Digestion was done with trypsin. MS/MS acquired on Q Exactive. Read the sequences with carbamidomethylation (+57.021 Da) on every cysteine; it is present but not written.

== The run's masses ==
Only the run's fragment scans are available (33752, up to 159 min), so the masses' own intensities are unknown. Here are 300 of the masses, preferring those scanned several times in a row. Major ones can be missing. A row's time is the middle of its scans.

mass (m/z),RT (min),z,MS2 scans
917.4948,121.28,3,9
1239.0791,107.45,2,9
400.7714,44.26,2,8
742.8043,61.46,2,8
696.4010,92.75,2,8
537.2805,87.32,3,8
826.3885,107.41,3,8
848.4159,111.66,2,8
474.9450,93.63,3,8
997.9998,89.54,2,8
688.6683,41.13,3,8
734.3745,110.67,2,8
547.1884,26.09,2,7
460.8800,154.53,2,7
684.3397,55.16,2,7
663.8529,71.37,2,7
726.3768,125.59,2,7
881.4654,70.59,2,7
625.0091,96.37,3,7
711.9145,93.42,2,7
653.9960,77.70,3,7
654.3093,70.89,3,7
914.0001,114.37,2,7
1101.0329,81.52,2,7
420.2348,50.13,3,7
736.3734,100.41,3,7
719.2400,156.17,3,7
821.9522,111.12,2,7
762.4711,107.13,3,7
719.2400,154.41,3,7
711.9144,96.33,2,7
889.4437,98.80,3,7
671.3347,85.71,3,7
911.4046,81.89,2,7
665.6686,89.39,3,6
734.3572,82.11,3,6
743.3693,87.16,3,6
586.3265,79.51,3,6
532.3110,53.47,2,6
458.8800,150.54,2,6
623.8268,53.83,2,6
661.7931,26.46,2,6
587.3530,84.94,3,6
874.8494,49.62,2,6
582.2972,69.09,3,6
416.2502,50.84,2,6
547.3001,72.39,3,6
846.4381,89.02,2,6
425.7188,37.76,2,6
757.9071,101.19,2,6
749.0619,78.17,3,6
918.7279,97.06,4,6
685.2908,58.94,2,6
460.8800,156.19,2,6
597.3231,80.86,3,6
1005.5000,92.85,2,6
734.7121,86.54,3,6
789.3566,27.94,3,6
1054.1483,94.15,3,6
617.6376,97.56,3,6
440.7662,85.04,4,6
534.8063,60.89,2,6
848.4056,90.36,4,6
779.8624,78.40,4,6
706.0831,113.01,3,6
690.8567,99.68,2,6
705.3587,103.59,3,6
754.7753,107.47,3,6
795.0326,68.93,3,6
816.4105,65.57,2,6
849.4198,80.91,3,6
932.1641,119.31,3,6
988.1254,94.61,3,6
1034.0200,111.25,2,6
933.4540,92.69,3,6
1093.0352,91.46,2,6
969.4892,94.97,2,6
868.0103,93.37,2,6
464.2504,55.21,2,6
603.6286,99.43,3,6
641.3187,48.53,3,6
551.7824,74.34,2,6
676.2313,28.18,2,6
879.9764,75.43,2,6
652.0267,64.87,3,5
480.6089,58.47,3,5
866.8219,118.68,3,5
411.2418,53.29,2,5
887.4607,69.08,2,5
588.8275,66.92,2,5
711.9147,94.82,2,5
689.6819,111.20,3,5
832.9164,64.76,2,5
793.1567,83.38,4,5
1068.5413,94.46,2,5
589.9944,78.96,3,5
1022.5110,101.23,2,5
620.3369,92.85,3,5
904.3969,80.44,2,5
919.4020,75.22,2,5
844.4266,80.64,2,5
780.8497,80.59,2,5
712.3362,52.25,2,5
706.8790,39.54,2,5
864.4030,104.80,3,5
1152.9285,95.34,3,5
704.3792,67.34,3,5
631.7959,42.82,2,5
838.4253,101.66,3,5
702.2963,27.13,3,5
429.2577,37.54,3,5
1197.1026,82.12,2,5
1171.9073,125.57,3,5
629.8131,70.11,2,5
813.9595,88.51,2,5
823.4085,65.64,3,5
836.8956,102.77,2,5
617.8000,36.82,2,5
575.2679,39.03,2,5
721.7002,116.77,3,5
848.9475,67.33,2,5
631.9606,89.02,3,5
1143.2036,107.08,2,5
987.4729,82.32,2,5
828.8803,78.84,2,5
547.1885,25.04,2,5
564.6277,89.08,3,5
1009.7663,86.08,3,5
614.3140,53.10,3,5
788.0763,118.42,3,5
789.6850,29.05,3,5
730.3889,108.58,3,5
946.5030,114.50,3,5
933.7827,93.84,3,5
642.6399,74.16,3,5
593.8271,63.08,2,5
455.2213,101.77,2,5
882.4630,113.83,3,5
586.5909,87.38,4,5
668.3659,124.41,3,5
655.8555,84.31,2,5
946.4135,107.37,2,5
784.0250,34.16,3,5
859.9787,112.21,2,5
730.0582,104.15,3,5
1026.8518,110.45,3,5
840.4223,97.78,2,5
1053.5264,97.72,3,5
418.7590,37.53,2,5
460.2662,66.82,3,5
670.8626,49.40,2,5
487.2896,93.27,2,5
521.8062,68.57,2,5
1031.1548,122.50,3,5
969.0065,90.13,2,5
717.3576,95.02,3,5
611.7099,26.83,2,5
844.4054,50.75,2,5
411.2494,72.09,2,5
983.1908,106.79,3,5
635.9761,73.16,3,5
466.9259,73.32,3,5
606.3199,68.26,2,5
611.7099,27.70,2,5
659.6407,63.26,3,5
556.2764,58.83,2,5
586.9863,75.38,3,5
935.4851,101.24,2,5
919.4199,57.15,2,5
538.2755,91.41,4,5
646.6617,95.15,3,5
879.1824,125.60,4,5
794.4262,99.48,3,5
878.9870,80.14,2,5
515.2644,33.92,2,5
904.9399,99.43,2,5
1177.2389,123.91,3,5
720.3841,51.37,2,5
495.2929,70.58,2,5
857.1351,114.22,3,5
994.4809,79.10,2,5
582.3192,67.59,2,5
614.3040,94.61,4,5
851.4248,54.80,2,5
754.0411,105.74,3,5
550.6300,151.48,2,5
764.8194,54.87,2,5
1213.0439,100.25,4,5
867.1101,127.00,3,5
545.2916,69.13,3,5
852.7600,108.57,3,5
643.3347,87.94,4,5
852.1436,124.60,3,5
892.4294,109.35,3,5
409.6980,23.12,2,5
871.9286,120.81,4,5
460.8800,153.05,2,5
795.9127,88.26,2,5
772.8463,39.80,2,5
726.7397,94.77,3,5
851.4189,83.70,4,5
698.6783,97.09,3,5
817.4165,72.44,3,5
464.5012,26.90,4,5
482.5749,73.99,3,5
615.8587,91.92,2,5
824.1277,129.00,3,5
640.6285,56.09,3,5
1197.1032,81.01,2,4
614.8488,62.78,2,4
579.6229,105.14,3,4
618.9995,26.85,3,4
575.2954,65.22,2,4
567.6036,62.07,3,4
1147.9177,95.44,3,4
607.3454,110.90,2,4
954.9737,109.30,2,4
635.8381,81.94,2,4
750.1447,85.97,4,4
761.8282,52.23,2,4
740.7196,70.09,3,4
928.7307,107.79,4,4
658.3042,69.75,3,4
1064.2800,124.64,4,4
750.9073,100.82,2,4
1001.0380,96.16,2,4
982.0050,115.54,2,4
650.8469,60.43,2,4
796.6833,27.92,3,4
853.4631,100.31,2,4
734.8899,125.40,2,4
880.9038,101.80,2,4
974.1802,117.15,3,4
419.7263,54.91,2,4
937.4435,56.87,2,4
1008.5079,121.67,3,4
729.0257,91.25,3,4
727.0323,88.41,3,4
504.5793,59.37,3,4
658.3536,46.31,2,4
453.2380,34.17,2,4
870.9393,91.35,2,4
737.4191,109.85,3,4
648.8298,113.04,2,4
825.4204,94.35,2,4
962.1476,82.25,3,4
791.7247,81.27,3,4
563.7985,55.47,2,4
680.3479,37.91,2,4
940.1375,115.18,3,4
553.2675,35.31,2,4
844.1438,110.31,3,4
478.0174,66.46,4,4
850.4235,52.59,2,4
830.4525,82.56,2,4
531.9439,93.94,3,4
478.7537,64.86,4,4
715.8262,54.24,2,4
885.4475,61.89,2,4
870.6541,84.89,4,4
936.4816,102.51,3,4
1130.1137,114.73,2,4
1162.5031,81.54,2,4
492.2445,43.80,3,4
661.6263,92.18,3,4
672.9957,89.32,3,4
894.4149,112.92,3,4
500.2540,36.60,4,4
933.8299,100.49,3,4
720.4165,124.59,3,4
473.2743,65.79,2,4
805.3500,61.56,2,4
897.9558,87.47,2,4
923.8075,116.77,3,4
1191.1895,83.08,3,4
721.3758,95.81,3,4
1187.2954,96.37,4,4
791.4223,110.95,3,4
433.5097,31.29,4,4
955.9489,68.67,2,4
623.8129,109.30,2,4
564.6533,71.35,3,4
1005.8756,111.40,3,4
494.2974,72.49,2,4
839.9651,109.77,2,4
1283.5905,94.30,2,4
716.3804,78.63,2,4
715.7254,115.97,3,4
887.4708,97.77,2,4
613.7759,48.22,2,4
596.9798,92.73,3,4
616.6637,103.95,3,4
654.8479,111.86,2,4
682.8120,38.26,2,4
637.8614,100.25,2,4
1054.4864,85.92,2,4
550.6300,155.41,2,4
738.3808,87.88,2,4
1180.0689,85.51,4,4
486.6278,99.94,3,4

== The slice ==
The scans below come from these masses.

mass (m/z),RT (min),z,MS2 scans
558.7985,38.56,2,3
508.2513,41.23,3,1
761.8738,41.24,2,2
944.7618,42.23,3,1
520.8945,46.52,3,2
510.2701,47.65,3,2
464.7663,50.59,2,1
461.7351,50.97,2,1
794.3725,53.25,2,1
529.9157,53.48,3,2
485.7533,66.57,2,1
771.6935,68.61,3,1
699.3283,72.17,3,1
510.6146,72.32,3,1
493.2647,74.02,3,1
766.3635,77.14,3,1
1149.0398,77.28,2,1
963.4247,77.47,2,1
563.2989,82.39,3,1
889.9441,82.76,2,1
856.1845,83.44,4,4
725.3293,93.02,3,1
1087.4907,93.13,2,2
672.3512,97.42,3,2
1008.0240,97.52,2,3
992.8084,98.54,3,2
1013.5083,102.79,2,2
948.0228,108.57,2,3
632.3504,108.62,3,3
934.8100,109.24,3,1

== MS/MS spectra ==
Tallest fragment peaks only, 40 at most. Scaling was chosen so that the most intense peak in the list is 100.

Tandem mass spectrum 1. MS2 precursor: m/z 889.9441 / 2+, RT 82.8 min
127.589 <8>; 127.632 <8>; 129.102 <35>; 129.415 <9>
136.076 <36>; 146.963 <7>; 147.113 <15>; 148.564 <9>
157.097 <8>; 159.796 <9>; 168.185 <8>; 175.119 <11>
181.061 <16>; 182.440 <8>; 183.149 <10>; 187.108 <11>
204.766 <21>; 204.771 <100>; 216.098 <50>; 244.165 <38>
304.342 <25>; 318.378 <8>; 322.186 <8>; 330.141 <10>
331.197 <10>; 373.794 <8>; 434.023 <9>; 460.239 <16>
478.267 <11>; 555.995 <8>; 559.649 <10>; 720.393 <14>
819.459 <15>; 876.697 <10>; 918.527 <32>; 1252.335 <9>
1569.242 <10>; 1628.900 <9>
Identified fragments: 147.113 [y(1)], 244.165 [y(2)], 331.197 [y(3)], 478.267 [y(4)], 720.393 [y(6)], 819.459 [y(7)], 918.527 [y(8)], 216.098 [b(2)], 330.141 [b(3)], 129.102 [y(1)-H2O]
Interpretation: SQNSDDTLVVLEFSPK - near certain

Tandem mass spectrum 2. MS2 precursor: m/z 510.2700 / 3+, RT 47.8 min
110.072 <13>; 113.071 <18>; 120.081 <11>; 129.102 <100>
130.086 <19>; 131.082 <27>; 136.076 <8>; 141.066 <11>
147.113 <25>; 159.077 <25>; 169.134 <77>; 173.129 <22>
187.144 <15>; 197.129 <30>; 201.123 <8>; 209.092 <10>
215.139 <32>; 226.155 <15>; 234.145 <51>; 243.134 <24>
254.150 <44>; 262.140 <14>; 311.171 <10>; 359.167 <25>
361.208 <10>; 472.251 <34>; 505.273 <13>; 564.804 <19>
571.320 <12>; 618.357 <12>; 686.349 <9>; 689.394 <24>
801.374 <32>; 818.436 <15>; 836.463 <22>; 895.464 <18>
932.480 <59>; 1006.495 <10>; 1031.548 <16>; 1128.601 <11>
Identified fragments: 147.113 [y(1)], 234.145 [y(2)], 505.273 [y(4)], 618.357 [y(5)], 689.394 [y(6)], 818.436 [y(7)], 932.480 [y(8)], 1031.548 [y(9)], 1128.601 [y(10)], 564.804 [y(10) 2+], 159.077 [b(2)], 129.102 [y(1)-H2O], 130.086 [y(1)-NH3], 141.066 [b(2)-H2O], 254.150 [b(3)-H2O], 131.082 [a(2)], 311.171 [int PVN]
Interpretation: GTIEPVNEAIRDSK - near certain
Likely co-fragmented peptide: SRDIVDDVATKPQHIVDK [z=4] - 262.140 [y(2)], 359.167 [b(3)], 361.208 [y(3)], 472.251 [b(4)], 571.320 [b(5)], 686.349 [b(6)], 801.374 [b(7)], 836.463 [y(7)]

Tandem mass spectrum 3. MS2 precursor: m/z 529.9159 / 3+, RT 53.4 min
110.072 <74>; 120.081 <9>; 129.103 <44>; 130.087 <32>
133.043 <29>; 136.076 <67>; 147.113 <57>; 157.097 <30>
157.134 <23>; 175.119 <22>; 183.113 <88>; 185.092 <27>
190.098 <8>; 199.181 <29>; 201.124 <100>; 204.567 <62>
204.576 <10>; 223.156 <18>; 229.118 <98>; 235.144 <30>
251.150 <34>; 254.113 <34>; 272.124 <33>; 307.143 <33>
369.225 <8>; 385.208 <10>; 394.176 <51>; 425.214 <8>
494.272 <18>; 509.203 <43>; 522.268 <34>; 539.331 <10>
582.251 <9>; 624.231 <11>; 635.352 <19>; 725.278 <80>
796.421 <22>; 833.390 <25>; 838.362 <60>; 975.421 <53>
Identified fragments: 147.113 [y(1)], 307.143 [y(2)], 394.176 [y(3)], 509.203 [y(4)], 624.231 [y(5)], 725.278 [y(6)], 838.362 [y(7)], 975.421 [y(8)], 229.118 [b(2)], 129.103 [y(1)-H2O], 130.087 [y(1)-NH3], 201.124 [a(2)], 157.097 [int PS-CO], 185.092 [int PS], 223.156 [int LH-CO], 251.150 [int LH], 254.113 [int PSS-H2O], 272.124 [int PSS], 385.208 [int PSSL], 425.214 [int SSLH], 522.268 [int PSSLH], 635.352 [int PSSLHL], 110.072 [imm. H], 133.043 [imm. C(cam)]
Interpretation: IDPSSLHLTDDSCK - near certain

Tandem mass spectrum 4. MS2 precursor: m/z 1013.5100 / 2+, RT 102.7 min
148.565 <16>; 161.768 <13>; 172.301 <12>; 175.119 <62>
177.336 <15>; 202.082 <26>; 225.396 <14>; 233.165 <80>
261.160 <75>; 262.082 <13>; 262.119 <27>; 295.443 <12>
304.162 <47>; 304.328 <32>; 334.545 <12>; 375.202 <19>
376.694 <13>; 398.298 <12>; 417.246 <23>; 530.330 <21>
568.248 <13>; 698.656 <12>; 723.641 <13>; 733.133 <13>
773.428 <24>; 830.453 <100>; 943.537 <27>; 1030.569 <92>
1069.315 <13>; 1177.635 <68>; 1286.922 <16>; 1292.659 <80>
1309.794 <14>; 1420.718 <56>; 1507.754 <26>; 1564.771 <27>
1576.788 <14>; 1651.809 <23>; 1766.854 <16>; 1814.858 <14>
Identified fragments: 175.119 [y(1)], 304.162 [y(2)], 417.246 [y(3)], 530.330 [y(4)], 773.428 [y(6)], 830.453 [y(7)], 943.537 [y(8)], 1030.569 [y(9)], 1177.635 [y(10)], 1292.659 [y(11)], 1420.718 [y(12)], 1507.754 [y(13)], 1564.771 [y(14)], 1651.809 [y(15)], 261.160 [b(2)], 375.202 [b(3)], 233.165 [a(2)], 202.082 [int NS], 262.119 [int FN]
Interpretation: LFNSGSQDFSLGGWLLER - near certain

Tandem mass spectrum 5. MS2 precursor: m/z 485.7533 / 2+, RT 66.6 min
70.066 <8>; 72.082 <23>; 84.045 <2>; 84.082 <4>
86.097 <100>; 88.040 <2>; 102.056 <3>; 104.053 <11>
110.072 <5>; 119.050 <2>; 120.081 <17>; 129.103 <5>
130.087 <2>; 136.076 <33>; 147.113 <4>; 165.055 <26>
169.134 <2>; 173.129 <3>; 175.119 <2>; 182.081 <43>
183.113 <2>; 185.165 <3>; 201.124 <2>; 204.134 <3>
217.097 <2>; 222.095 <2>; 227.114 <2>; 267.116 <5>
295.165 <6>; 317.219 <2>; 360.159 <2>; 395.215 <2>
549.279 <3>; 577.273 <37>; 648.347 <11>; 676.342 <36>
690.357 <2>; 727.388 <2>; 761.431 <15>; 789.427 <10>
Identified fragments: 182.081 [y(1)], 295.165 [y(2)], 577.273 [b(5)], 676.342 [b(6)], 789.427 [b(7)], 395.215 [b(7) 2+], 227.114 [b(2)-NH3], 549.279 [a(5)], 648.347 [a(6)], 761.431 [a(7)], 72.082 [imm. V], 84.045 [imm. E-H2O], 86.097 [imm. L/I], 102.056 [imm. E], 120.081 [imm. F], 136.076 [imm. Y]
Interpretation: SRGFEVLY - toss-up

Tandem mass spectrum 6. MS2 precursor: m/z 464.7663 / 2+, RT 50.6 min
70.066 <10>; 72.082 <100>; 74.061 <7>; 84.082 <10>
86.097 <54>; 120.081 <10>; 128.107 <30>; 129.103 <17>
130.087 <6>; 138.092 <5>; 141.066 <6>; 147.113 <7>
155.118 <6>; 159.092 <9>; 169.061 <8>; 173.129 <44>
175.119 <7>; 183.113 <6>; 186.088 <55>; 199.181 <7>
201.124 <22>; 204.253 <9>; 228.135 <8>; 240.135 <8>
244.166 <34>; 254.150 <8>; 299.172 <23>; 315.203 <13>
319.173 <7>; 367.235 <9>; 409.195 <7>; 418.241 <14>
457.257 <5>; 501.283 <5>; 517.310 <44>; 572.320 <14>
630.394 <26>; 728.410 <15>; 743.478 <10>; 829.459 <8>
Identified fragments: 147.113 [y(1)], 244.166 [y(2)], 315.203 [y(3)], 501.283 [y(4)], 572.320 [y(5)], 728.410 [y(7)], 829.459 [y(8)], 201.124 [b(2)], 129.103 [y(1)-H2O], 130.087 [y(1)-NH3], 183.113 [b(2)-H2O], 240.135 [b(3)-H2O], 173.129 [a(2)], 228.135 [int GVA], 70.066 [imm. P], 72.082 [imm. V], 74.061 [imm. T], 84.082 [imm. K-NH3], 159.092 [imm. W]
Interpretation: VTGVAWAPK - near certain
Likely co-fragmented peptide: ANLIVVGSR [z=2] - 175.119 [y(1)], 186.088 [b(2)], 299.172 [b(3)], 319.173 [y(3)], 418.241 [y(4)], 517.310 [y(5)], 630.394 [y(6)], 743.478 [y(7)]

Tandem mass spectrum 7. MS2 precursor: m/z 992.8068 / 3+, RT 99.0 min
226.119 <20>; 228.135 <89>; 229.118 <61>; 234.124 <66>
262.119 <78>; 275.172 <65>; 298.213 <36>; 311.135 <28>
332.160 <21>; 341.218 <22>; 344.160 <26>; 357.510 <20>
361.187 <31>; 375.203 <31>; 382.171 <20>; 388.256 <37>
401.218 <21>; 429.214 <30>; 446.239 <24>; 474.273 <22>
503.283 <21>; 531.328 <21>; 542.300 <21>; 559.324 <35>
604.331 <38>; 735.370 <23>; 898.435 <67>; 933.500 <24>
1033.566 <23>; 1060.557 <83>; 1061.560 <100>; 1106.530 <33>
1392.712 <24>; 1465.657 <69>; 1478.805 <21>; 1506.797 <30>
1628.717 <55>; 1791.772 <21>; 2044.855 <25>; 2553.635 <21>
Identified fragments: 275.172 [y(2)], 388.256 [y(3)], 503.283 [y(4)], 604.331 [y(5)], 735.370 [y(6)], 898.435 [y(7)], 1106.530 [y(9)], 1465.657 [y(12)], 1628.717 [y(13)], 1791.772 [y(14)], 298.213 [b(3)], 559.324 [b(5)], 542.300 [b(5)-NH3], 531.328 [a(5)], 341.218 [int LLN], 361.187 [int NFV], 375.203 [int LNF], 474.273 [int LNFV]
Interpretation: ALLNFVEAQAQYYAQCHAYMTDLQK - near certain

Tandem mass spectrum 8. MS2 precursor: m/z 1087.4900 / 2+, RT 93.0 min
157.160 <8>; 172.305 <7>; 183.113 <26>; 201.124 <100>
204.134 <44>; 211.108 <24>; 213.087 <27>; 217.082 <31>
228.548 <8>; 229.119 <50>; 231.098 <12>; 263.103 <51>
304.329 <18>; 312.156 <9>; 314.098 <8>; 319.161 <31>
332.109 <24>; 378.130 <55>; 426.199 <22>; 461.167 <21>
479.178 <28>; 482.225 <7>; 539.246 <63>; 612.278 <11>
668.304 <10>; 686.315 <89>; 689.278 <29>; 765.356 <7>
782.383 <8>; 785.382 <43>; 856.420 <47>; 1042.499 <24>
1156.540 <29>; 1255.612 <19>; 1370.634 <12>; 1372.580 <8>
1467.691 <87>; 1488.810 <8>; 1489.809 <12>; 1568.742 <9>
Identified fragments: 204.134 [y(2)], 319.161 [y(3)], 482.225 [y(4)], 539.246 [y(5)], 686.315 [y(6)], 785.382 [y(7)], 856.420 [y(8)], 1042.499 [y(9)], 1156.540 [y(10)], 1255.612 [y(11)], 1370.634 [y(12)], 1467.691 [y(13)], 1568.742 [y(14)], 229.119 [b(2)], 668.304 [y(6)-H2O], 211.108 [b(2)-H2O], 689.278 [b(6)-H2O], 1372.580 [b(12)-NH3], 201.124 [a(2)], 213.087 [int PD], 217.082 [int DT], 263.103 [int FD], 312.156 [int PDV], 314.098 [int DDT-H2O], 332.109 [int DDT], 378.130 [int FDD], 426.199 [int PDVN], 479.178 [int FDDT], 612.278 [int PDVNW]
Interpretation: EVFDDTPDVNWAVFGYDGK - near certain

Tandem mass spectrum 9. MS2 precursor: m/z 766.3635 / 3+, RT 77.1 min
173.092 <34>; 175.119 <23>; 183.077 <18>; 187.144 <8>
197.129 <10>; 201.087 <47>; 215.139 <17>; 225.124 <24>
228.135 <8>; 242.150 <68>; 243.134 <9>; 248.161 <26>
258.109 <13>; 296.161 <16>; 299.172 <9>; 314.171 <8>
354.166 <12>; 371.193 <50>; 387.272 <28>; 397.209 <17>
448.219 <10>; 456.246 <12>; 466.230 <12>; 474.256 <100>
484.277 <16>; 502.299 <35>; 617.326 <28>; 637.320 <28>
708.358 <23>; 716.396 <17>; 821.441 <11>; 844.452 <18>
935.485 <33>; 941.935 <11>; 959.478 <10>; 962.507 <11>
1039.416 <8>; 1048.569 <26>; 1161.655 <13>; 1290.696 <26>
Identified fragments: 175.119 [y(1)], 387.272 [y(3)], 502.299 [y(4)], 617.326 [y(5)], 716.396 [y(6)], 844.452 [y(7)], 959.478 [y(8)], 941.935 [y(16) 2+], 201.087 [b(2)], 314.171 [b(3)], 183.077 [b(2)-H2O], 296.161 [b(3)-H2O], 397.209 [b(4)-H2O], 173.092 [a(2)]
Interpretation: EALTSMGDRFTEDQVDDVLR - near certain

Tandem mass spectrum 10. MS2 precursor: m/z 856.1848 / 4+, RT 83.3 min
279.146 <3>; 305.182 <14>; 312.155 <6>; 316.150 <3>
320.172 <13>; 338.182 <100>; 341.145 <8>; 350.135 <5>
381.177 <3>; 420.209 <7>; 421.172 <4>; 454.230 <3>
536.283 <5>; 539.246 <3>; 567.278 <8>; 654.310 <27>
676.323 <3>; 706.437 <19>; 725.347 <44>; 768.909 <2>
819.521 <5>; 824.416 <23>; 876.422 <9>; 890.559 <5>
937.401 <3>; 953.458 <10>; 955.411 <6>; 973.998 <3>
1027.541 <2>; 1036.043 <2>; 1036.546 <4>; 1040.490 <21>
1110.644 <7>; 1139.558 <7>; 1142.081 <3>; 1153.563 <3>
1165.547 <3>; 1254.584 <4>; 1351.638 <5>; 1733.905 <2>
Identified fragments: 305.182 [y(3)], 420.209 [y(4)], 567.278 [y(5)], 654.310 [y(6)], 725.347 [y(7)], 824.416 [y(8)], 953.458 [y(9)], 1040.490 [y(10)], 1139.558 [y(11)], 1254.584 [y(12)], 1351.638 [y(13)], 676.323 [y(13) 2+], 338.182 [b(3)], 536.283 [b(5)], 876.422 [b(8)], 1036.043 [b(18) 2+], 1142.081 [b(20) 2+], 320.172 [b(3)-H2O], 1027.541 [b(18)-NH3 2+], 312.155 [int PDV], 316.150 [int VSE], 341.145 [int PQD], 350.135 [int SFD], 421.172 [int ASFD], 454.230 [int PQDL], 539.246 [int PTPQD], 1036.546 [b(18) 2+ 13C]
Interpretation: SHLPTPQDLKEELRPESLPDVSEVASFDASK - very likely

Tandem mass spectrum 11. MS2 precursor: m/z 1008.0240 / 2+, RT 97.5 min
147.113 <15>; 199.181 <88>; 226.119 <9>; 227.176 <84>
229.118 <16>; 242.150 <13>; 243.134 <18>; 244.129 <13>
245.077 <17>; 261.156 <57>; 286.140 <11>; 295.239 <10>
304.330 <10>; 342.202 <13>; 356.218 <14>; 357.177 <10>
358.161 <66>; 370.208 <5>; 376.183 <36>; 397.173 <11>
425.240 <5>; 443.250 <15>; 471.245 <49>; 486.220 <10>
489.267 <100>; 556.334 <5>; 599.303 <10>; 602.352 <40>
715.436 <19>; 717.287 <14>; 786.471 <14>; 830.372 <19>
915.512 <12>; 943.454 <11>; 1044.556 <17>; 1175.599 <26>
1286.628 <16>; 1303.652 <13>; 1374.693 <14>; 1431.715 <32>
Identified fragments: 147.113 [y(1)], 261.156 [y(2)], 376.183 [y(3)], 489.267 [y(4)], 602.352 [y(5)], 715.436 [y(6)], 786.471 [y(7)], 915.512 [y(8)], 1044.556 [y(9)], 1175.599 [y(10)], 1303.652 [y(11)], 1374.693 [y(12)], 1431.715 [y(13)], 227.176 [b(2)], 356.218 [b(3)], 471.245 [b(4)], 244.129 [y(2)-NH3], 1286.628 [y(11)-NH3], 199.181 [a(2)], 443.250 [a(4)], 229.118 [int DL], 242.150 [int LGA], 243.134 [int LE], 245.077 [int ED], 286.140 [int DLG], 342.202 [int ILD], 357.177 [int DLGA], 358.161 [int LED], 370.208 [int LGAQ]
Interpretation: ILEDLGAQMEEALILDNK - near certain

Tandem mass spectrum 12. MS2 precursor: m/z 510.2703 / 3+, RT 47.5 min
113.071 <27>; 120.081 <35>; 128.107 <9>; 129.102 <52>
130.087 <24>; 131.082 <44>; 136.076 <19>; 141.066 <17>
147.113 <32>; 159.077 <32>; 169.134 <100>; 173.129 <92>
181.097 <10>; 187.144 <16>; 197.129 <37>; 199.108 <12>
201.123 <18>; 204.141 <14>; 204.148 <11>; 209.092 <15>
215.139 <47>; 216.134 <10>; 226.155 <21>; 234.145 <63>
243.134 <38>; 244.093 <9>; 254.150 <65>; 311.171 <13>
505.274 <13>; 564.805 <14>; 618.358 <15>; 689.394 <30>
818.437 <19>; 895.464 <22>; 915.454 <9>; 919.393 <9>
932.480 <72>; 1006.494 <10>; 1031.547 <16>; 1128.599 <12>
The same precursor as scan 2 and at about the same time. Shared peaks include scan 2's y(4), y(5), y(6), y(7), y(8), y(9), y(10) and y(10) 2+.
Identified fragments: 147.113 [y(1)], 234.145 [y(2)], 505.274 [y(4)], 618.358 [y(5)], 689.394 [y(6)], 818.437 [y(7)], 932.480 [y(8)], 1031.547 [y(9)], 1128.599 [y(10)], 564.805 [y(10) 2+], 159.077 [b(2)], 129.102 [y(1)-H2O], 130.087 [y(1)-NH3], 216.134 [y(2)-H2O], 915.454 [y(8)-NH3], 141.066 [b(2)-H2O], 254.150 [b(3)-H2O], 131.082 [a(2)], 169.134 [int PV-CO], 187.144 [int TI-CO], 197.129 [int PV], 215.139 [int TI], 243.134 [int IE], 244.093 [int NE], 311.171 [int PVN]
Interpretation: GTIEPVNEAIRDSK - near certain

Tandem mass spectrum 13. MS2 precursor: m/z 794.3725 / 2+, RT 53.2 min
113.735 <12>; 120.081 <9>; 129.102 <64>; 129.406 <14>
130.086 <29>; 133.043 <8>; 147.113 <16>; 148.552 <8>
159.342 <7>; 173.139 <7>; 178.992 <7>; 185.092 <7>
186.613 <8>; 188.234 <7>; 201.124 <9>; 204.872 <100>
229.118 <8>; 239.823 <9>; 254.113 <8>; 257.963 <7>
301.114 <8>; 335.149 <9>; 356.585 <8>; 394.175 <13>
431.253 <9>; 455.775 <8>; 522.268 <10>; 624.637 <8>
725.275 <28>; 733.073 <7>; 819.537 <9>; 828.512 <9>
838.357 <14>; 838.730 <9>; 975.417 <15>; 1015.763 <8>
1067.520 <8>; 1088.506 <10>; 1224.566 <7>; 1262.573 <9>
Same neutral mass as scan 3, at another charge and at about the same time. Shared peaks include that scan's b(2), y(1), y(3), y(6), y(7) and y(8).
Identified fragments: 147.113 [y(1)], 394.175 [y(3)], 725.275 [y(6)], 838.357 [y(7)], 975.417 [y(8)], 1088.506 [y(9)], 1262.573 [y(11)], 229.118 [b(2)], 129.102 [y(1)-H2O], 130.086 [y(1)-NH3], 201.124 [a(2)], 522.268 [int PSSLH], 133.043 [imm. C(cam)]
Interpretation: IDPSSLHLTDDSCK - near certain

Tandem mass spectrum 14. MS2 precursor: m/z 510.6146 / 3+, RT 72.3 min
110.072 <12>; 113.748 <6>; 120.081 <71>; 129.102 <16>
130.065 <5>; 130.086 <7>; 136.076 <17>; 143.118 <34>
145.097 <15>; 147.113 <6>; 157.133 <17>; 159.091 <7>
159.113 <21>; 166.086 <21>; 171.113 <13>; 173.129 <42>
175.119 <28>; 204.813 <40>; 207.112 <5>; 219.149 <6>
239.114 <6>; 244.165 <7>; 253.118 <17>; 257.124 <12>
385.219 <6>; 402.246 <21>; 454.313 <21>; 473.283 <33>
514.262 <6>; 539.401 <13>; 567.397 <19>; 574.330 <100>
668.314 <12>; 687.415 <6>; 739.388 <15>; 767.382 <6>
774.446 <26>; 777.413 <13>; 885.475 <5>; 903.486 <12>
Identified fragments: 175.119 [y(1)], 402.246 [y(3)], 473.283 [y(4)], 574.330 [y(5)], 687.415 [y(6)], 774.446 [y(7)], 903.486 [y(8)], 171.113 [b(2)], 514.262 [b(5)], 385.219 [y(3)-NH3], 885.475 [y(8)-H2O], 143.118 [a(2)]
Interpretation: AVQQSLESITANIR - near certain

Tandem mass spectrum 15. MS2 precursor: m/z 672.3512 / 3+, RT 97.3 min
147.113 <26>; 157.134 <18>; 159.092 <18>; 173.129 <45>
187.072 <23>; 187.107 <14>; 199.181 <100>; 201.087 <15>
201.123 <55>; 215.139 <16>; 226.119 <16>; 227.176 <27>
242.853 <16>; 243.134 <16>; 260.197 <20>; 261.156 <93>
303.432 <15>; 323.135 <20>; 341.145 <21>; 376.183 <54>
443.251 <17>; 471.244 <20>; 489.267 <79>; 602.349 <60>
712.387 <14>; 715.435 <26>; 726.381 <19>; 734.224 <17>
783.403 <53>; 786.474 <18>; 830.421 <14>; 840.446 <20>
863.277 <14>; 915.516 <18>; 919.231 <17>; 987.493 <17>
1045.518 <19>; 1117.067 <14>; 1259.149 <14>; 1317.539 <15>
Same neutral mass as scan 11, at another charge and at about the same time. Shared peaks include that scan's y(1), y(2), y(3), y(4), y(5), y(6), y(7) and y(8).
Identified fragments: 147.113 [y(1)], 261.156 [y(2)], 376.183 [y(3)], 489.267 [y(4)], 602.349 [y(5)], 715.435 [y(6)], 786.474 [y(7)], 915.516 [y(8)], 830.421 [y(15) 2+], 227.176 [b(2)], 471.244 [b(4)], 712.387 [b(7)], 840.446 [b(8)], 199.181 [a(2)], 443.251 [a(4)], 201.087 [int EA], 215.139 [int LE-CO], 243.134 [int LE]
Interpretation: ILEDLGAQMEEALILDNK - near certain

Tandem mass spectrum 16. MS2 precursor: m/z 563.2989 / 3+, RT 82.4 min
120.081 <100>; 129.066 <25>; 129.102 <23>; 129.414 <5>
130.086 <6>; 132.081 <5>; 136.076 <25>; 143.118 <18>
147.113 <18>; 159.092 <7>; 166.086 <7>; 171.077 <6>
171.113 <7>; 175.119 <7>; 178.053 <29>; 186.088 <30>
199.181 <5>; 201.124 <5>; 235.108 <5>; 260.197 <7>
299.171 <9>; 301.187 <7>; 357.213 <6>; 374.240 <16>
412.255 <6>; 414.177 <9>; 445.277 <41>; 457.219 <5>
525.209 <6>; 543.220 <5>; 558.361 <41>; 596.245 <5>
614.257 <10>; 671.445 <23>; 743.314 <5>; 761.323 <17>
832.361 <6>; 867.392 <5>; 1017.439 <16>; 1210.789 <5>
Identified fragments: 147.113 [y(1)], 260.197 [y(2)], 374.240 [y(3)], 445.277 [y(4)], 558.361 [y(5)], 671.445 [y(6)], 414.177 [b(3)], 543.220 [b(4)], 614.257 [b(5)], 761.323 [b(6)], 832.361 [b(7)], 1017.439 [b(9)], 129.102 [y(1)-H2O], 130.086 [y(1)-NH3], 357.213 [y(3)-NH3], 525.209 [b(4)-H2O], 596.245 [b(5)-H2O], 743.314 [b(6)-H2O], 129.066 [int AG], 186.088 [int GQ], 299.171 [int GQI], 412.255 [int GQIL], 120.081 [imm. F]
Interpretation: EFHEAFAGQILANLK - near certain

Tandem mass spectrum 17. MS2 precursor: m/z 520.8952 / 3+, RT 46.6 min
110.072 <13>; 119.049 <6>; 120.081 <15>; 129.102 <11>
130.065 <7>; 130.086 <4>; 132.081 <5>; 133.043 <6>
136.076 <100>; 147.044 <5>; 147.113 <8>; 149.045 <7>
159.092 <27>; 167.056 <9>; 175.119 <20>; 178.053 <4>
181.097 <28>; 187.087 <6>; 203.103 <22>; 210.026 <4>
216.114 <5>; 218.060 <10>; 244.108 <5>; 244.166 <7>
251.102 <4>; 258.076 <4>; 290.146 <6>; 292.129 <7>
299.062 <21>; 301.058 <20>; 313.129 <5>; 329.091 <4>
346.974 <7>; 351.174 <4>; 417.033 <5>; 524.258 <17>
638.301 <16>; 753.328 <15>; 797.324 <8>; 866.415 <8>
Identified fragments: none made
Interpretation: none found

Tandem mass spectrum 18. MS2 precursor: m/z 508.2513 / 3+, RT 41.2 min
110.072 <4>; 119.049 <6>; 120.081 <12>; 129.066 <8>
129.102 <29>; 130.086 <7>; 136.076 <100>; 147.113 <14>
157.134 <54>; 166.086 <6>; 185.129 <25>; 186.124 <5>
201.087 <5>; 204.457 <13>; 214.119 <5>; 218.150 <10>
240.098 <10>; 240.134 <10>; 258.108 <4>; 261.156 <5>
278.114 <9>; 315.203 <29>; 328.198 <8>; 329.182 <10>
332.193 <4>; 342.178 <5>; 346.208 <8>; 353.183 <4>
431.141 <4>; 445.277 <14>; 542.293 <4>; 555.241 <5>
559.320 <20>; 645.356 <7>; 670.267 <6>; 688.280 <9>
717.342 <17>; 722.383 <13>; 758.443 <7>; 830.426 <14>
Identified fragments: 147.113 [y(1)], 218.150 [y(2)], 346.208 [y(3)], 445.277 [y(4)], 559.320 [y(5)], 722.383 [y(6)], 329.182 [b(3)], 688.280 [b(6)], 129.102 [y(1)-H2O], 130.086 [y(1)-NH3], 328.198 [y(3)-H2O], 542.293 [y(5)-NH3], 353.183 [y(6)-NH3 2+], 240.134 [b(2)-H2O], 555.241 [b(5)-H2O], 670.267 [b(6)-H2O], 186.124 [int NV-CO], 201.087 [int AE], 214.119 [int NV], 278.114 [int YN], 342.178 [int NVQ], 431.141 [int AEDD], 136.076 [imm. Y]
Interpretation: EKAEDDLYNVQAK - near certain

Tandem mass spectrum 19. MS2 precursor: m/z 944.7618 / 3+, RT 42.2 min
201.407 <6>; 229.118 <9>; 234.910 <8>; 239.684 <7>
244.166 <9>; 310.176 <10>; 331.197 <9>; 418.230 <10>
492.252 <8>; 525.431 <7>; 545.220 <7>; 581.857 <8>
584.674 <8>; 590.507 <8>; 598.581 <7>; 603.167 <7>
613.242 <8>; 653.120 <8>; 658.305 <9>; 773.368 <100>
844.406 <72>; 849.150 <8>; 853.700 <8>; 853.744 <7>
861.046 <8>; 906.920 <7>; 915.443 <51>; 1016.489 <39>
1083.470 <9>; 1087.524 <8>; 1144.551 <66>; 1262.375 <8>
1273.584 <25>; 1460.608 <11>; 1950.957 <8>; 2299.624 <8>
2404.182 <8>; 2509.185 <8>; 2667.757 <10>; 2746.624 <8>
Identified fragments: 244.166 [y(2)], 331.197 [y(3)], 418.230 [y(4)], 773.368 [y(7)], 844.406 [y(8)], 915.443 [y(9)], 1016.489 [y(10)], 1087.524 [y(11)], 1144.551 [y(12)], 1273.584 [y(13)], 658.305 [b(6)], 1460.608 [b(14)], 229.118 [int VE]
Interpretation: IKDDGETNANDEASVEGATAAPEESSPK - very likely

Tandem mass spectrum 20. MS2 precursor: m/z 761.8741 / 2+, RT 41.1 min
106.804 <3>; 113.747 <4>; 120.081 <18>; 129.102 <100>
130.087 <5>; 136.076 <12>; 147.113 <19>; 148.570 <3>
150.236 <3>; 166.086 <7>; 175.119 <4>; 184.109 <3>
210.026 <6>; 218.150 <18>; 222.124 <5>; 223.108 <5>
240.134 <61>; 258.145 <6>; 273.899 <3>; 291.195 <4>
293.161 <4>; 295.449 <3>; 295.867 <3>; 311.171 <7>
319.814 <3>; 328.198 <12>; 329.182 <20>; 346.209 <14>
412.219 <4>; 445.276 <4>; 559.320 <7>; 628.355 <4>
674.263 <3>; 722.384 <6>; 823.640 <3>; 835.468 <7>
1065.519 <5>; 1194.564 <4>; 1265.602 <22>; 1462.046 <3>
The same neutral mass as scan 18, at another charge and at about the same time. Shared peaks include that scan's b(3), y(1), y(2), y(3), y(4), y(5) and y(6).
Identified fragments: 147.113 [y(1)], 218.150 [y(2)], 346.209 [y(3)], 445.276 [y(4)], 559.320 [y(5)], 722.384 [y(6)], 835.468 [y(7)], 1065.519 [y(9)], 1194.564 [y(10)], 1265.602 [y(11)], 258.145 [b(2)], 329.182 [b(3)], 129.102 [y(1)-H2O], 130.087 [y(1)-NH3], 328.198 [y(3)-H2O], 240.134 [b(2)-H2O], 311.171 [b(3)-H2O], 136.076 [imm. Y]
Interpretation: EKAEDDLYNVQAK - near certain

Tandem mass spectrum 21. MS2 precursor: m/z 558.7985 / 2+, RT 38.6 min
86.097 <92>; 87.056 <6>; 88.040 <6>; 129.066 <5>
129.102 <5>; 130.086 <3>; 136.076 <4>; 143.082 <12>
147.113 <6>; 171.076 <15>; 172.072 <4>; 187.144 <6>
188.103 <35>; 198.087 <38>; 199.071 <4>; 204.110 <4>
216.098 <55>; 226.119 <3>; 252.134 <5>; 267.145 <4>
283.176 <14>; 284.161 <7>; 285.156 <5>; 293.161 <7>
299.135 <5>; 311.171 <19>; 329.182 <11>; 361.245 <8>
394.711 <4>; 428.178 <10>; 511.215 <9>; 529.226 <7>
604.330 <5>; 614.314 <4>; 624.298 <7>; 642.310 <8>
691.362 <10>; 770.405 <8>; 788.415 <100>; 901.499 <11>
Identified fragments: 147.113 [y(1)], 361.245 [y(3)], 604.330 [y(5)], 691.362 [y(6)], 788.415 [y(7)], 394.711 [y(7) 2+], 901.499 [y(8)], 216.098 [b(2)], 329.182 [b(3)], 129.102 [y(1)-H2O], 130.086 [y(1)-NH3], 770.405 [y(7)-H2O], 198.087 [b(2)-H2O], 199.071 [b(2)-NH3], 311.171 [b(3)-H2O], 87.056 [a(1)], 188.103 [a(2)], 299.135 [int PSN], 428.178 [int PSNE], 529.226 [int PSNET], 642.310 [int PSNETL], 86.097 [imm. L/I]
Interpretation: NTLPSNETLK - near certain

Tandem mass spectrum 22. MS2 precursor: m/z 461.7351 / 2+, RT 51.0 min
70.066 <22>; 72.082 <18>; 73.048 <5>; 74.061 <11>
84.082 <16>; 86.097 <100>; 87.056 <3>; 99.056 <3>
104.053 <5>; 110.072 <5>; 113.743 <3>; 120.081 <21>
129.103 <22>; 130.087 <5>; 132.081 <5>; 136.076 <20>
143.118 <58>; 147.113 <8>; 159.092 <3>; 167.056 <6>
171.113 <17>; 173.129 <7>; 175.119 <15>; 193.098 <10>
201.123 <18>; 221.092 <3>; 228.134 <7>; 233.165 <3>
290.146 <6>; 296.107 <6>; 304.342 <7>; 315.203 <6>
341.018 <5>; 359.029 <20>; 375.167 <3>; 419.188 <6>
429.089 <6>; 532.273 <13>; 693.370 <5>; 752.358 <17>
Identified fragments: 175.119 [y(1)], 290.146 [y(2)], 419.188 [y(3)], 532.273 [y(4)], 752.358 [y(6)], 171.113 [b(2)], 228.134 [b(3)], 143.118 [a(2)], 193.098 [int GY-CO], 221.092 [int GY], 86.097 [imm. L/I], 136.076 [imm. Y]
Interpretation: GLGYLEDR - near certain

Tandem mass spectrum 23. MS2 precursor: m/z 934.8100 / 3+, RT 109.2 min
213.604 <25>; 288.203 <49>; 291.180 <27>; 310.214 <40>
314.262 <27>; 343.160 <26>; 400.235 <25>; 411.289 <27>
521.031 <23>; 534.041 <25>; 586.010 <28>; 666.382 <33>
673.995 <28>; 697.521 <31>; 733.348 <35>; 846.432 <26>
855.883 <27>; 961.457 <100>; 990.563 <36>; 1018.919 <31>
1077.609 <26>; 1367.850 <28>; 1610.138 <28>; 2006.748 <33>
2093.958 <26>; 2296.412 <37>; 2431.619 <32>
Identified fragments: 288.203 [y(2)], 733.348 [y(6)], 846.432 [y(7)], 961.457 [y(8)], 310.214 [b(3)], 666.382 [b(6)], 990.563 [b(10)-H2O], 343.160 [int NDI]
Interpretation: IPVIENLGATLDQFDTIDLSENDIR as its M+1 isotope - likely; else IPVIENLGATLDQ[+0.9840]FDTIDLSENDIR - long shot

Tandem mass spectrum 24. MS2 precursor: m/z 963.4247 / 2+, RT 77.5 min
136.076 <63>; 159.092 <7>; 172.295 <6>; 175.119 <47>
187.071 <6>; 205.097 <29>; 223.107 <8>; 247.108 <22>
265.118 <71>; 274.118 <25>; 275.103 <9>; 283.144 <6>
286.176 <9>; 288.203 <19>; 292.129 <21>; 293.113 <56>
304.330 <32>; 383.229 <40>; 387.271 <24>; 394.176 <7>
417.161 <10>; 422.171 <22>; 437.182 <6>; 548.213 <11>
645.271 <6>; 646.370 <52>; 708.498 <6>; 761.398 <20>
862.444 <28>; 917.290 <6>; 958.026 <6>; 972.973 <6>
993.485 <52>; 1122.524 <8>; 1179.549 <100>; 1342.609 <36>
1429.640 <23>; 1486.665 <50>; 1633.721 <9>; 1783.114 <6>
Identified fragments: 175.119 [y(1)], 288.203 [y(2)], 387.271 [y(3)], 646.370 [y(5)], 761.398 [y(6)], 862.444 [y(7)], 993.485 [y(8)], 1122.524 [y(9)], 1179.549 [y(10)], 1342.609 [y(11)], 1429.640 [y(12)], 1486.665 [y(13)], 1633.721 [y(14)], 293.113 [b(2)], 275.103 [b(2)-H2O], 422.171 [b(3)-H2O], 265.118 [a(2)], 187.071 [int GE], 205.097 [int FG], 274.118 [int FGS-H2O], 292.129 [int FGS], 136.076 [imm. Y]
Interpretation: EYFGSYGEMTDCVVIR - near certain

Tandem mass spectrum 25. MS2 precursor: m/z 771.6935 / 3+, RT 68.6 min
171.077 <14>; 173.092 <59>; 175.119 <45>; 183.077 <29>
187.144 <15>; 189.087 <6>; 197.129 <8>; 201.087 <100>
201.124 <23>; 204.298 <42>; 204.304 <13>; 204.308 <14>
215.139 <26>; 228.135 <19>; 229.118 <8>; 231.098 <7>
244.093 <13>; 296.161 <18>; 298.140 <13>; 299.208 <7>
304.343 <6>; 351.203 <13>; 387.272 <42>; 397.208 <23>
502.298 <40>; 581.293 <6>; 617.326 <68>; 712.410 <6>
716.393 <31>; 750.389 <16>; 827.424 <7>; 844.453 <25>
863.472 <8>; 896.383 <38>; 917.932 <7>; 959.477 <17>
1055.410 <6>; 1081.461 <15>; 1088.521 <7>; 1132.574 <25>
Relative to scan 9, the neutral mass is about 15.99 Da heavier. The peaks in common include that scan's b(2), y(1), y(3), y(4), y(5), y(6), y(7) and y(8).
Identified fragments: 175.119 [y(1)], 387.272 [y(3)], 502.298 [y(4)], 617.326 [y(5)], 716.393 [y(6)], 844.453 [y(7)], 959.477 [y(8)], 1088.521 [y(9)], 201.087 [b(2)], 827.424 [y(7)-NH3], 183.077 [b(2)-H2O], 296.161 [b(3)-H2O], 397.208 [b(4)-H2O], 173.092 [a(2)], 171.077 [int TS-H2O], 187.144 [int LT-CO], 189.087 [int TS], 197.129 [int LT-H2O], 215.139 [int LT], 228.135 [int QV], 231.098 [int TE], 244.093 [int DQ]
Interpretation: EALTSM[+15.9949]GDRFTEDQVDDVLR - very likely

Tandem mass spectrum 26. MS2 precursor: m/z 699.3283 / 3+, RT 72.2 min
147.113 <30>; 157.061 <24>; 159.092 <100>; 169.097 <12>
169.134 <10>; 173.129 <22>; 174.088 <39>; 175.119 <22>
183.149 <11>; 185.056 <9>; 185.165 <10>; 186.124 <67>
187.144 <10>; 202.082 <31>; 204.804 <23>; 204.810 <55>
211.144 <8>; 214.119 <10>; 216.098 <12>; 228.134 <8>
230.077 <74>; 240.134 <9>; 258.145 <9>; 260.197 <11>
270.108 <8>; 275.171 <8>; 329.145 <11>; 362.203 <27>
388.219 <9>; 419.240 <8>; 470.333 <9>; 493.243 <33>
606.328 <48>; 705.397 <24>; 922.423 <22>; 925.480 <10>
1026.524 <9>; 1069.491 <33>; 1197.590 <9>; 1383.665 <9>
Identified fragments: 147.113 [y(1)], 275.171 [y(2)], 362.203 [y(3)], 493.243 [y(4)], 606.328 [y(5)], 705.397 [y(6)], 925.480 [y(8)], 1026.524 [y(9)], 1197.590 [y(11)], 1383.665 [y(12)], 202.082 [b(2)], 258.145 [y(2)-NH3], 185.056 [b(2)-NH3], 174.088 [a(2)], 216.098 [int NT], 159.092 [imm. W]
Interpretation: NSWSTHWGNTGYVLMSQK - near certain

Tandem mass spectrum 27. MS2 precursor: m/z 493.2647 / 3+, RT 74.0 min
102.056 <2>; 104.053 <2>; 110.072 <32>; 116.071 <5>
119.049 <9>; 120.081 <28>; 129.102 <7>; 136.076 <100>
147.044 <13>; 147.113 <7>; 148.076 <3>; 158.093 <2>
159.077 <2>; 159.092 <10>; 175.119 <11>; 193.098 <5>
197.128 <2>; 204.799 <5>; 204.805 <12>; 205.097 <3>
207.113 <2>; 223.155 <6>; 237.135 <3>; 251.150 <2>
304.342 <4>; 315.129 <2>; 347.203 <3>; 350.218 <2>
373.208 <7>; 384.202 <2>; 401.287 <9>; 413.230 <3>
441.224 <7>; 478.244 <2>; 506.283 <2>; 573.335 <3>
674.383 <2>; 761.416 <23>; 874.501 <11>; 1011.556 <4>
Identified fragments: 175.119 [y(1)], 401.287 [y(3)], 573.335 [y(5)], 674.383 [y(6)], 761.416 [y(7)], 874.501 [y(8)], 1011.556 [y(9)], 506.283 [y(9) 2+], 158.093 [y(1)-NH3], 193.098 [a(2)], 159.077 [int TG], 205.097 [int GF], 223.155 [int HI-CO], 237.135 [int VH], 251.150 [int HI], 350.218 [int VHI], 384.202 [int FVH], 441.224 [int GFVH], 110.072 [imm. H], 120.081 [imm. F], 136.076 [imm. Y]
Interpretation: YGFVHISTGDILR - near certain

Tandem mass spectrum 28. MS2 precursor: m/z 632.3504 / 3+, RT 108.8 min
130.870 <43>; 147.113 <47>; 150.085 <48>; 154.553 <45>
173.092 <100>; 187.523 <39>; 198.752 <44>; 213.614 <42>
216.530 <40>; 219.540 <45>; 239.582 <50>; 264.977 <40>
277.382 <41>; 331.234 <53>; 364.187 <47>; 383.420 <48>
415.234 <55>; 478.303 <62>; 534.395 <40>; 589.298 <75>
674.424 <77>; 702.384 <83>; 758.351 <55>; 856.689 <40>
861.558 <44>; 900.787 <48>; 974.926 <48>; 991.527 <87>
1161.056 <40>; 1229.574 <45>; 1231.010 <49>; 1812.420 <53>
Identified fragments: 147.113 [y(1)], 331.234 [y(3)], 478.303 [y(4)], 674.424 [y(6)], 991.527 [y(9)], 173.092 [b(2)], 589.298 [b(6)-H2O], 702.384 [b(7)-H2O], 364.187 [int LSY], 415.234 [int PVFA]
Interpretation: TAALSYLIAGEMPVFALK - very likely

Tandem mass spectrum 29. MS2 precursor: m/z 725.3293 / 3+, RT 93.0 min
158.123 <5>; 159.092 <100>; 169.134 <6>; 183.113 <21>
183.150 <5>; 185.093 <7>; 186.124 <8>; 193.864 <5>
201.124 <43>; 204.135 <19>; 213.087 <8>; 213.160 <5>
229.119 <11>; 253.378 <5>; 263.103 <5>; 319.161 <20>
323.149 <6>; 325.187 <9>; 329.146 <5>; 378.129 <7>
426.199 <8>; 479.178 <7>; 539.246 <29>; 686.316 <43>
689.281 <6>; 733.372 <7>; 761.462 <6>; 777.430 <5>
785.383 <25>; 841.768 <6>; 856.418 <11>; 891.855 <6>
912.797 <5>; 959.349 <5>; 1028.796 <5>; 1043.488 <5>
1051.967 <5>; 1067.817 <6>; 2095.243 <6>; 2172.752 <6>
Same neutral mass as scan 8, in a different charge state and at about the same time. The peaks in common include scan 8's b(2), y(2), y(3), y(5), y(6), y(7) and y(8).
Identified fragments: 204.135 [y(2)], 319.161 [y(3)], 539.246 [y(5)], 686.316 [y(6)], 785.383 [y(7)], 856.418 [y(8)], 229.119 [b(2)], 186.124 [y(2)-H2O], 689.281 [b(6)-H2O], 201.124 [a(2)], 185.093 [int PD-CO], 213.087 [int PD], 263.103 [int FD], 329.146 [int DVN], 378.129 [int FDD], 426.199 [int PDVN], 479.178 [int FDDT], 159.092 [imm. W]
Interpretation: EVFDDTPDVNWAVFGYDGK - very likely

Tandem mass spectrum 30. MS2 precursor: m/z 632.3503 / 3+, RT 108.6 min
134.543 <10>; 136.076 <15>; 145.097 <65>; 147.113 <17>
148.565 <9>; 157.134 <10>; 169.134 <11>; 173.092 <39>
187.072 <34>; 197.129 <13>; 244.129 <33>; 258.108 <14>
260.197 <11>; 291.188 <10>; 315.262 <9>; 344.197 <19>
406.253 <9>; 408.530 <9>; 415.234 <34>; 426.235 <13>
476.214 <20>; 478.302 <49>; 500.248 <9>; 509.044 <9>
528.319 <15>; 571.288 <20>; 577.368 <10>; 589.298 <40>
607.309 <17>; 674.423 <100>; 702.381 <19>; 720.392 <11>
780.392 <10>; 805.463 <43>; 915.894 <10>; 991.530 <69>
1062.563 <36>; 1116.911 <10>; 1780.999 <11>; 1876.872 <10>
The same precursor as scan 28 and at about the same time. The peaks in common include scan 28's b(2), y(1), y(4), y(6) and y(9).
Identified fragments: 147.113 [y(1)], 260.197 [y(2)], 478.302 [y(4)], 577.368 [y(5)], 674.423 [y(6)], 805.463 [y(7)], 991.530 [y(9)], 1062.563 [y(10)], 173.092 [b(2)], 244.129 [b(3)], 607.309 [b(6)], 720.392 [b(7)], 426.235 [b(5)-H2O], 589.298 [b(6)-H2O], 702.381 [b(7)-H2O], 145.097 [a(2)], 169.134 [int PV-CO], 187.072 [int GE], 197.129 [int PV], 258.108 [int AGE], 344.197 [int PVF], 415.234 [int PVFA], 528.319 [int PVFAL], 136.076 [imm. Y]
Interpretation: TAALSYLIAGEMPVFALK - near certain

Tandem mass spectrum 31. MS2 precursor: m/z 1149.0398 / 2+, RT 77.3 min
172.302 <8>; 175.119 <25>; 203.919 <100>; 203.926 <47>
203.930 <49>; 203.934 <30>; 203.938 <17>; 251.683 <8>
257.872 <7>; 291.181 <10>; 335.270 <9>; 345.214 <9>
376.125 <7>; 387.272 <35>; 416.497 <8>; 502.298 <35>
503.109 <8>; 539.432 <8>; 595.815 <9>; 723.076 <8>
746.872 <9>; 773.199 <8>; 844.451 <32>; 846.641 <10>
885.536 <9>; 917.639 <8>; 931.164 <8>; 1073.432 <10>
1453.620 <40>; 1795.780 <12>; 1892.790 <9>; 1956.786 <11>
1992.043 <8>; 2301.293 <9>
The same neutral mass as scan 9, in a different charge state and at about the same time. The peaks in common include that scan's y(1), y(3), y(4) and y(7).
Identified fragments: 175.119 [y(1)], 387.272 [y(3)], 502.298 [y(4)], 844.451 [y(7)], 746.872 [y(12) 2+], 1453.620 [b(13)], 1795.780 [b(16)], 1892.790 [b(17)-H2O]
Interpretation: EALTSMGDRFTEDQVDDVLR - very likely

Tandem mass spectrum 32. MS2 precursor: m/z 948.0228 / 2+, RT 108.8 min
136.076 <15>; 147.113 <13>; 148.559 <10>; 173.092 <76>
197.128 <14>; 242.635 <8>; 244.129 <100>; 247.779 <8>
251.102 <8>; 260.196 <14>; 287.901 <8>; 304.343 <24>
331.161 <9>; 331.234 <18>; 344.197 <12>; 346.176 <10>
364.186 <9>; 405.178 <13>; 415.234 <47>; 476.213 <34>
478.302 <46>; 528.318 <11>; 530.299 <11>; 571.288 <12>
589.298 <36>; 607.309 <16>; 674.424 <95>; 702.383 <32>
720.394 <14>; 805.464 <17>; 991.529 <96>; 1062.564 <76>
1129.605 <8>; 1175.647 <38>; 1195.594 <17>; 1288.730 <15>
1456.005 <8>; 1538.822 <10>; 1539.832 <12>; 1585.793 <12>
Same neutral mass as scan 28, at another charge and at about the same time. The peaks in common include scan 28's b(2), y(1), y(3), y(4), y(6) and y(9).
Identified fragments: 147.113 [y(1)], 260.196 [y(2)], 331.234 [y(3)], 478.302 [y(4)], 674.424 [y(6)], 805.464 [y(7)], 991.529 [y(9)], 1062.564 [y(10)], 1175.647 [y(11)], 1288.730 [y(12)], 1538.822 [y(14)], 173.092 [b(2)], 244.129 [b(3)], 607.309 [b(6)], 720.394 [b(7)], 589.298 [b(6)-H2O], 702.383 [b(7)-H2O], 197.128 [int PV], 251.102 [int SY], 344.197 [int PVF], 346.176 [int LSY-H2O], 364.186 [int LSY], 415.234 [int PVFA], 528.318 [int PVFAL], 136.076 [imm. Y], 1539.832 [y(14) 13C]
Interpretation: TAALSYLIAGEMPVFALK - near certain

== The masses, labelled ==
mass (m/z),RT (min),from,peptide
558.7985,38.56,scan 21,NTLPSNETLK
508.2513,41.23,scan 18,EKAEDDLYNVQAK
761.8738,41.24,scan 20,EKAEDDLYNVQAK
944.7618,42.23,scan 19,IKDDGETNANDEASVEGATAAPEESSPK
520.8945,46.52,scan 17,unlabelled
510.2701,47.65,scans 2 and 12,GTIEPVNEAIRDSK
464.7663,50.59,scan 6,VTGVAWAPK
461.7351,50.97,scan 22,GLGYLEDR
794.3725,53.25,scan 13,IDPSSLHLTDDSCK
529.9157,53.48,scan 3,IDPSSLHLTDDSCK
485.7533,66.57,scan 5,SRGFEVLY (only a guess)
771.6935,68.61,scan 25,EALTSM[+15.9949]GDRFTEDQVDDVLR
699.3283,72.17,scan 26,NSWSTHWGNTGYVLMSQK
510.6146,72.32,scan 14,AVQQSLESITANIR
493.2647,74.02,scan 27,YGFVHISTGDILR
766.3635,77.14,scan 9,EALTSMGDRFTEDQVDDVLR
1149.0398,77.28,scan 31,EALTSMGDRFTEDQVDDVLR
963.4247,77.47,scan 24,EYFGSYGEMTDCVVIR
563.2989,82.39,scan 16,EFHEAFAGQILANLK
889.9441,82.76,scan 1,SQNSDDTLVVLEFSPK
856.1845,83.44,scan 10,SHLPTPQDLKEELRPESLPDVSEVASFDASK
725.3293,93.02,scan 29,EVFDDTPDVNWAVFGYDGK
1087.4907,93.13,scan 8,EVFDDTPDVNWAVFGYDGK
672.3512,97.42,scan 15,ILEDLGAQMEEALILDNK
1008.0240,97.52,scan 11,ILEDLGAQMEEALILDNK
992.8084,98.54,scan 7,ALLNFVEAQAQYYAQCHAYMTDLQK
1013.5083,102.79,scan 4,LFNSGSQDFSLGGWLLER
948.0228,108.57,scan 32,TAALSYLIAGEMPVFALK
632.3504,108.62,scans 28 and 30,TAALSYLIAGEMPVFALK
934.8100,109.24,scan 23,IPVIENLGATLDQFDTIDLSENDIR as its M+1 isotope (uncertain)